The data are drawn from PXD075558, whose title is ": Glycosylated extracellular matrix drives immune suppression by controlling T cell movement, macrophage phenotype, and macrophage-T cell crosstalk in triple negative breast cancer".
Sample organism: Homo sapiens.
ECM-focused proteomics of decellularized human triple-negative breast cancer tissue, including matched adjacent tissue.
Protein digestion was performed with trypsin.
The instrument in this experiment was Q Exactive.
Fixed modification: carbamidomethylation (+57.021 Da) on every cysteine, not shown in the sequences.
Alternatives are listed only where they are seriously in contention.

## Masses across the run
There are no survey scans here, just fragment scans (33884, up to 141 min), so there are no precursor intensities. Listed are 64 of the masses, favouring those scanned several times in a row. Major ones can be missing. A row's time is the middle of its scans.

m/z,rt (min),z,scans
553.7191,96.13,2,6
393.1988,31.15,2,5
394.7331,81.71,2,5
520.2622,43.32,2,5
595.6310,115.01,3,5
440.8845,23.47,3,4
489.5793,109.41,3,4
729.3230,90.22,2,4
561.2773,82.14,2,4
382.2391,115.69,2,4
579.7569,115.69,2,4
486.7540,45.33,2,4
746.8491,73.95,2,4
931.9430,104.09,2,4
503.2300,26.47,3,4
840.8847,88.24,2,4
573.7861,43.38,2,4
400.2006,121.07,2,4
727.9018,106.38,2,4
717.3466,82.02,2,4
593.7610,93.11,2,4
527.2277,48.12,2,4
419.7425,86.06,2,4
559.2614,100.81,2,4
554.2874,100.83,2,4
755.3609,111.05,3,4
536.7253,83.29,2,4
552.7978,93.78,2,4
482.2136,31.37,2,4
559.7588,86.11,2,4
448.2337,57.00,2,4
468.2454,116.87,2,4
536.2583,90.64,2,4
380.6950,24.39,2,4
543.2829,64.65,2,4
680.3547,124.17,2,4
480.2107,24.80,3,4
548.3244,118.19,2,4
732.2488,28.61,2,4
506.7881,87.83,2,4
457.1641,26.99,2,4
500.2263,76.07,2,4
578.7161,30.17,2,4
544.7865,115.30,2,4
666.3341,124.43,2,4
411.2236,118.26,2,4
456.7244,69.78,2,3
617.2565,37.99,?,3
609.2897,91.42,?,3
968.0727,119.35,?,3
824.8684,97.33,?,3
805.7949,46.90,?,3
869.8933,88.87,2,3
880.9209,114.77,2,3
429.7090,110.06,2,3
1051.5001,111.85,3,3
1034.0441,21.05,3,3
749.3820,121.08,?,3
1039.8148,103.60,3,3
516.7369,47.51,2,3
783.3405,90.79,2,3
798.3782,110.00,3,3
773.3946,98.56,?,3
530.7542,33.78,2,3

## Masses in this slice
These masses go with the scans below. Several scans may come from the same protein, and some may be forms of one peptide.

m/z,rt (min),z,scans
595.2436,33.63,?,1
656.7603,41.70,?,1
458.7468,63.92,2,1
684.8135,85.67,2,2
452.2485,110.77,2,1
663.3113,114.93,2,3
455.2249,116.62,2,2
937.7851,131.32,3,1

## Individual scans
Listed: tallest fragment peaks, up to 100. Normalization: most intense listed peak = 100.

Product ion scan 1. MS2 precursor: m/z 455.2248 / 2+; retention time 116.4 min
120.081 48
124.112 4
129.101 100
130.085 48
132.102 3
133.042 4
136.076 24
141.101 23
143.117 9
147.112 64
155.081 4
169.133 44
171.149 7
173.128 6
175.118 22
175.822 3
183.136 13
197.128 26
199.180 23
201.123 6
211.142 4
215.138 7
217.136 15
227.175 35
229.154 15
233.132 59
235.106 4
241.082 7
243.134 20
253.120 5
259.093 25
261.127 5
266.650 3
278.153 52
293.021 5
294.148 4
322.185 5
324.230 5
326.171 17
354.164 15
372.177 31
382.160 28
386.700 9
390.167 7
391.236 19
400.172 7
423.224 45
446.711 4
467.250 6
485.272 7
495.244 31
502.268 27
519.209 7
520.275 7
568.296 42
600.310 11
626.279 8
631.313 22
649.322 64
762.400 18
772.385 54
Match: M[Oxidation]LEEIMK
Posterior probability: 0.99
Peak assignments: {"y1-18": 129.101, "y1-17": 130.085, "y1": 147.112, "b2-64": 197.128, "a2": 233.132, "b2": 261.127, "y2": 278.153, "b3-64": 326.171, "internal LEE-18": 354.164, "internal LEE": 372.177, "b3": 390.167, "y3": 391.236, "precursor-64^2": 423.224, "precursor-17^2": 446.711, "y4-18": 502.268, "b4": 519.209, "y4": 520.275, "b5-64": 568.296, "y5-18": 631.313, "y5": 649.322, "y6": 762.400}

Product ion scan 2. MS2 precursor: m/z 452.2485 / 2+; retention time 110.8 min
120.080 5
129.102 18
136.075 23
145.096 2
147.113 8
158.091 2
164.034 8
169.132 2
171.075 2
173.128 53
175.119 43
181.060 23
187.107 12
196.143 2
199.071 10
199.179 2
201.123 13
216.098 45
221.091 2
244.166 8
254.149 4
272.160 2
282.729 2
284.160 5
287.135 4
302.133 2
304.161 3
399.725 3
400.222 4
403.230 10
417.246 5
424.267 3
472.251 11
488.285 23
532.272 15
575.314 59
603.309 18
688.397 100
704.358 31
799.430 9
Match: SQLSALER
Posterior probability: 0.99
Peak assignments: {"y1-17": 158.091, "internal LS-28": 173.128, "y1": 175.119, "b2-17": 199.071, "internal LS": 201.123, "b2": 216.098, "internal LSA-18": 254.149, "internal LSA": 272.160, "y2-17": 287.135, "y2": 304.161, "y7-18^2": 399.725, "y3-17": 400.222, "y3": 417.246, "y4": 488.285, "y5": 575.314, "y6": 688.397, "y7-17": 799.430}

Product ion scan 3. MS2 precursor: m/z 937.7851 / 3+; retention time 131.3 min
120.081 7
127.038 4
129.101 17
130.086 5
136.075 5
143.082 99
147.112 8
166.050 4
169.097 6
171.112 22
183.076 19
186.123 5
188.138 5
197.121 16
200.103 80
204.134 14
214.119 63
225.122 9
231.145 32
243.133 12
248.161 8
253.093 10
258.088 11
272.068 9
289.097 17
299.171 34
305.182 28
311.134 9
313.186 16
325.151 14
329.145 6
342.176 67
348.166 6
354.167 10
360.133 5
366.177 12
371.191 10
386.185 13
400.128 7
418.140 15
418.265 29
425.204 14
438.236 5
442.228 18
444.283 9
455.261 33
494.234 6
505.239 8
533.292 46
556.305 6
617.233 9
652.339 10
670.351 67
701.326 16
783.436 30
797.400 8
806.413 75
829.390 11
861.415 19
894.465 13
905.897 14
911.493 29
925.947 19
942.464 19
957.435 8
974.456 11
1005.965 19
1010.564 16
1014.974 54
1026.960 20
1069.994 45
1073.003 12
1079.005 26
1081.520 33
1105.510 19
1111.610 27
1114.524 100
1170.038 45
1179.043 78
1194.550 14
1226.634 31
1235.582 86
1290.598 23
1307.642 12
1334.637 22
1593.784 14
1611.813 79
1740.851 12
Match: [Carbamyl]-VAQLEAQCQEPCKDTVQIHDITGK
Posterior probability: 0.85
Competing matches: another sequence or form (prob. 0.15)
Peak assignments: {"y1-18": 129.101, "y1-17": 130.086, "b1": 143.082, "y1": 147.112, "a2": 186.123, "internal AQ": 200.103, "y2": 204.134, "b2": 214.119, "internal LE-18": 225.122, "internal LE": 243.133, "internal HD": 253.093, "internal PC": 258.088, "internal QC": 289.097, "y3": 305.182, "internal EAQ-18": 311.134, "internal AQL": 313.186, "b3-17": 325.151, "internal EAQ": 329.145, "b3": 342.176, "internal AQC": 360.133, "internal IHD": 366.177, "internal QLE": 371.191, "internal PCK": 386.185, "internal CQE-18": 400.128, "internal CQE": 418.140, "y4": 418.265, "b4-17": 438.236, "internal AQLE": 442.228, "b4": 455.261, "internal QIHD": 494.234, "y5": 533.292, "y10^2": 556.305, "y6-18": 652.339, "y6": 670.351, "internal PCKDTV": 701.326, "y7": 783.436, "y14-18^2": 797.400, "y14^2": 806.413, "y8-17": 894.465, "y8": 911.493, "y16-18^2": 925.947, "y9": 1010.564, "y18-18^2": 1069.994, "y18^2": 1079.005, "y19-18^2": 1105.510, "y10": 1111.610, "y19^2": 1114.524, "y20-18^2": 1170.038, "y20^2": 1179.043, "y11": 1226.634, "y21^2": 1235.582, "y14": 1611.813, "y15": 1740.851}

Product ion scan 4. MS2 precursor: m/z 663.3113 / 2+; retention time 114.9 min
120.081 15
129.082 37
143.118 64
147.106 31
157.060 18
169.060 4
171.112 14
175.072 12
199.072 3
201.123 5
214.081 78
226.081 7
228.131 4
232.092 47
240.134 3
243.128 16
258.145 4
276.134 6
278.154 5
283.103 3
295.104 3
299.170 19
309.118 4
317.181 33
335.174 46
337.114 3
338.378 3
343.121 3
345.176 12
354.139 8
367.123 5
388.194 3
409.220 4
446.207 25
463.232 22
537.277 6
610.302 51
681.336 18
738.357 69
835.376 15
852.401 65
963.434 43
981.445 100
Match: SSGIENGAFQGMK
Posterior probability: 0.99
Peak assignments: {"imm(F)": 120.081, "internal GI-28": 143.118, "b2-18": 157.060, "internal GI": 171.112, "b2": 175.072, "b3-18": 214.081, "b3": 232.092, "internal SGI-18": 240.134, "internal SGI": 258.145, "internal FQ": 276.134, "y2": 278.154, "a4": 317.181, "y3": 335.174, "b4": 345.176, "y4-17": 446.207, "y4": 463.232, "y5": 610.302, "y6": 681.336, "y7": 738.357, "y8-17": 835.376, "y8": 852.401, "y9-18": 963.434, "y9": 981.445}

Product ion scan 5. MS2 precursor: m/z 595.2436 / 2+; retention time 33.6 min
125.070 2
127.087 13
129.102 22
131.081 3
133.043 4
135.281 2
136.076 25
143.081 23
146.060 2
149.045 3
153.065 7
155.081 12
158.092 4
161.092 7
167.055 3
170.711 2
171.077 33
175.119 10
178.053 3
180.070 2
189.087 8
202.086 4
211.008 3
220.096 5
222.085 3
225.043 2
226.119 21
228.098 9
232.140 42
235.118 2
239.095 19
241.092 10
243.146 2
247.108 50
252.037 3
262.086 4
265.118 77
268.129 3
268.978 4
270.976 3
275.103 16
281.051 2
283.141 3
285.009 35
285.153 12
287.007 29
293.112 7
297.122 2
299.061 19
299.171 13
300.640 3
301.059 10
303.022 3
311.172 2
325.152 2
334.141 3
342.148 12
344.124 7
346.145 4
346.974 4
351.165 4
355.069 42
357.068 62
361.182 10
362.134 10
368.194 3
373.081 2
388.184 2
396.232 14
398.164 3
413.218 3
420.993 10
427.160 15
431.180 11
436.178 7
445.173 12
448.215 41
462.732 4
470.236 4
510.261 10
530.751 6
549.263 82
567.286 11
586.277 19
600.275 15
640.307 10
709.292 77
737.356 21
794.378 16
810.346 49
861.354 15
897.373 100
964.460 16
Match: EYSTCTSEGR
Posterior probability: 0.99
Peak assignments: {"imm(C(cam))": 133.043, "imm(Y)": 136.076, "y1-17": 158.092, "internal ST-28": 161.092, "internal ST-18": 171.077, "y1": 175.119, "internal ST": 189.087, "y2": 232.140, "internal TC": 262.086, "a2": 265.118, "b2-18": 275.103, "b2": 293.112, "y6-18^2": 346.145, "y3": 361.182, "b3-18": 362.134, "y4": 448.215, "y5": 549.263, "y6": 709.292, "y7": 810.346, "y8": 897.373}

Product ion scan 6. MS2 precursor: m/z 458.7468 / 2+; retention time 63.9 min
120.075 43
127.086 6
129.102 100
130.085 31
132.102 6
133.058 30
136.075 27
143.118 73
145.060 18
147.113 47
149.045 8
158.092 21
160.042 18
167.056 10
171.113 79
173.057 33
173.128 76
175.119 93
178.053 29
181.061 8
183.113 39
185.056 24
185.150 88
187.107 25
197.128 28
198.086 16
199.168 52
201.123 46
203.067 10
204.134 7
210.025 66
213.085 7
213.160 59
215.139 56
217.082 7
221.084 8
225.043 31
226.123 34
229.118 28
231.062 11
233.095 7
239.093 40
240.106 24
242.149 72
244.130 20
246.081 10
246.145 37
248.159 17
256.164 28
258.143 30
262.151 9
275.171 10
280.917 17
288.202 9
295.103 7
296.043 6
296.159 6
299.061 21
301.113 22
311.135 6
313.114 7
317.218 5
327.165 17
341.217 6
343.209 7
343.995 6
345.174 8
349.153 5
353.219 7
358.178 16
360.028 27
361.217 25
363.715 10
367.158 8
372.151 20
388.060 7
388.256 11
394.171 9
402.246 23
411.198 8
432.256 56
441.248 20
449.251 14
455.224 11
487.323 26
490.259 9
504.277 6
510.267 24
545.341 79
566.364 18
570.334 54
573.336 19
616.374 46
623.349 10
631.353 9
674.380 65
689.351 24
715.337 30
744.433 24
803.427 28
Match: [Carbamyl]-EQALAVSR
Posterior probability: 0.90
Peak assignments: {"a1": 145.060, "y1-17": 158.092, "b1": 173.057, "y1": 175.119, "y2": 262.151, "b2": 301.113, "y3-18": 343.209, "y3": 361.217, "y7-18^2": 363.715, "b3": 372.151, "y4": 432.256, "y5": 545.341, "y6": 616.374, "y7": 744.433}

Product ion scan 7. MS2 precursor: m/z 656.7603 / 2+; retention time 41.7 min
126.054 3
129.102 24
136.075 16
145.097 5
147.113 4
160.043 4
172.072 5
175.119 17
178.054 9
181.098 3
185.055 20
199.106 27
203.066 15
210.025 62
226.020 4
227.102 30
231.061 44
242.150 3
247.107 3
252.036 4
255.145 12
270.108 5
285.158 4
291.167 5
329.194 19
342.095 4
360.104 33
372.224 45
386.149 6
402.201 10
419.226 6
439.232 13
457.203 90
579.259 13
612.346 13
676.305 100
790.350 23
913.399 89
Match: DDEYNPCQGSK
Posterior probability: 0.99
Peak assignments: {"y1-18": 129.102, "imm(Y)": 136.075, "y1": 147.113, "a2": 203.066, "b2": 231.061, "y3": 291.167, "b3-18": 342.095, "b3": 360.104, "internal PCQ": 386.149, "y4-17": 402.201, "y4": 419.226, "y5": 579.259, "y6": 676.305, "y7": 790.350}

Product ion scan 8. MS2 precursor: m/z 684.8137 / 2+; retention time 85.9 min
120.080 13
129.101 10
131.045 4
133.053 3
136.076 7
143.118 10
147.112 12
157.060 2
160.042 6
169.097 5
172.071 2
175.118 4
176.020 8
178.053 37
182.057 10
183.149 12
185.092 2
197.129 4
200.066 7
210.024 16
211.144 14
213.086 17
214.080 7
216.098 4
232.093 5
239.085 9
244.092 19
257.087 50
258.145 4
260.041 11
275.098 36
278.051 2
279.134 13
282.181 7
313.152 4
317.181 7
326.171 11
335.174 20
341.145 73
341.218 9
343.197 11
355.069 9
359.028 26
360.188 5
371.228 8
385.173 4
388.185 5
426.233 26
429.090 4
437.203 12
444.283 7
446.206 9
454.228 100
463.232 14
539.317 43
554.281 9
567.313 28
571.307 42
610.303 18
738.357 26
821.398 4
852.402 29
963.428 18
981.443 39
Against scan 4, the neutral mass is about 43.00 Da heavier. Recurring here: that scan's y3, y4, y5, y7, y8 and y9. Moved by the same mass: scan 4's b3 to 275.098, b4 to 388.185.
Match: [Carbamyl]-SSGIENGAFQGMK
Posterior probability: 0.90
Peak assignments: {"imm(F)": 120.080, "y1-18": 129.101, "b1": 131.045, "y1": 147.112, "b2-18": 200.066, "b3-18": 257.087, "internal SGI": 258.145, "b3": 275.098, "y3": 335.174, "a4": 360.188, "b4": 388.185, "y4-17": 446.206, "y4": 463.232, "y5": 610.303, "y7": 738.357, "y8": 852.402, "y9-18": 963.428, "y9": 981.443}

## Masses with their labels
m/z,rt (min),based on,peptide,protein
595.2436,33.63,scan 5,EYSTCTSEGR,MMP9
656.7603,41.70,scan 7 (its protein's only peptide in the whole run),DDEYNPCQGSK,FGR (rests on one peptide)
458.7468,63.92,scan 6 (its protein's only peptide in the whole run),[Carbamyl]-EQALAVSR,ATP6V1B2 (rests on one peptide)
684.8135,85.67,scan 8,[Carbamyl]-SSGIENGAFQGMK,DCN
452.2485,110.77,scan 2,SQLSALER,ANGPTL4
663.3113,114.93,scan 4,SSGIENGAFQGMK,DCN
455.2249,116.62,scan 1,M[Oxidation]LEEIMK,FGG
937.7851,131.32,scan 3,[Carbamyl]-VAQLEAQCQEPCKDTVQIHDITGK,FGG

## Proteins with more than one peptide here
- Scans 1 and 3: 2 peptides of Fibrinogen gamma chain (FGG, P02679). These scans cover residues 115-121 and 154-177 of its 453 residues.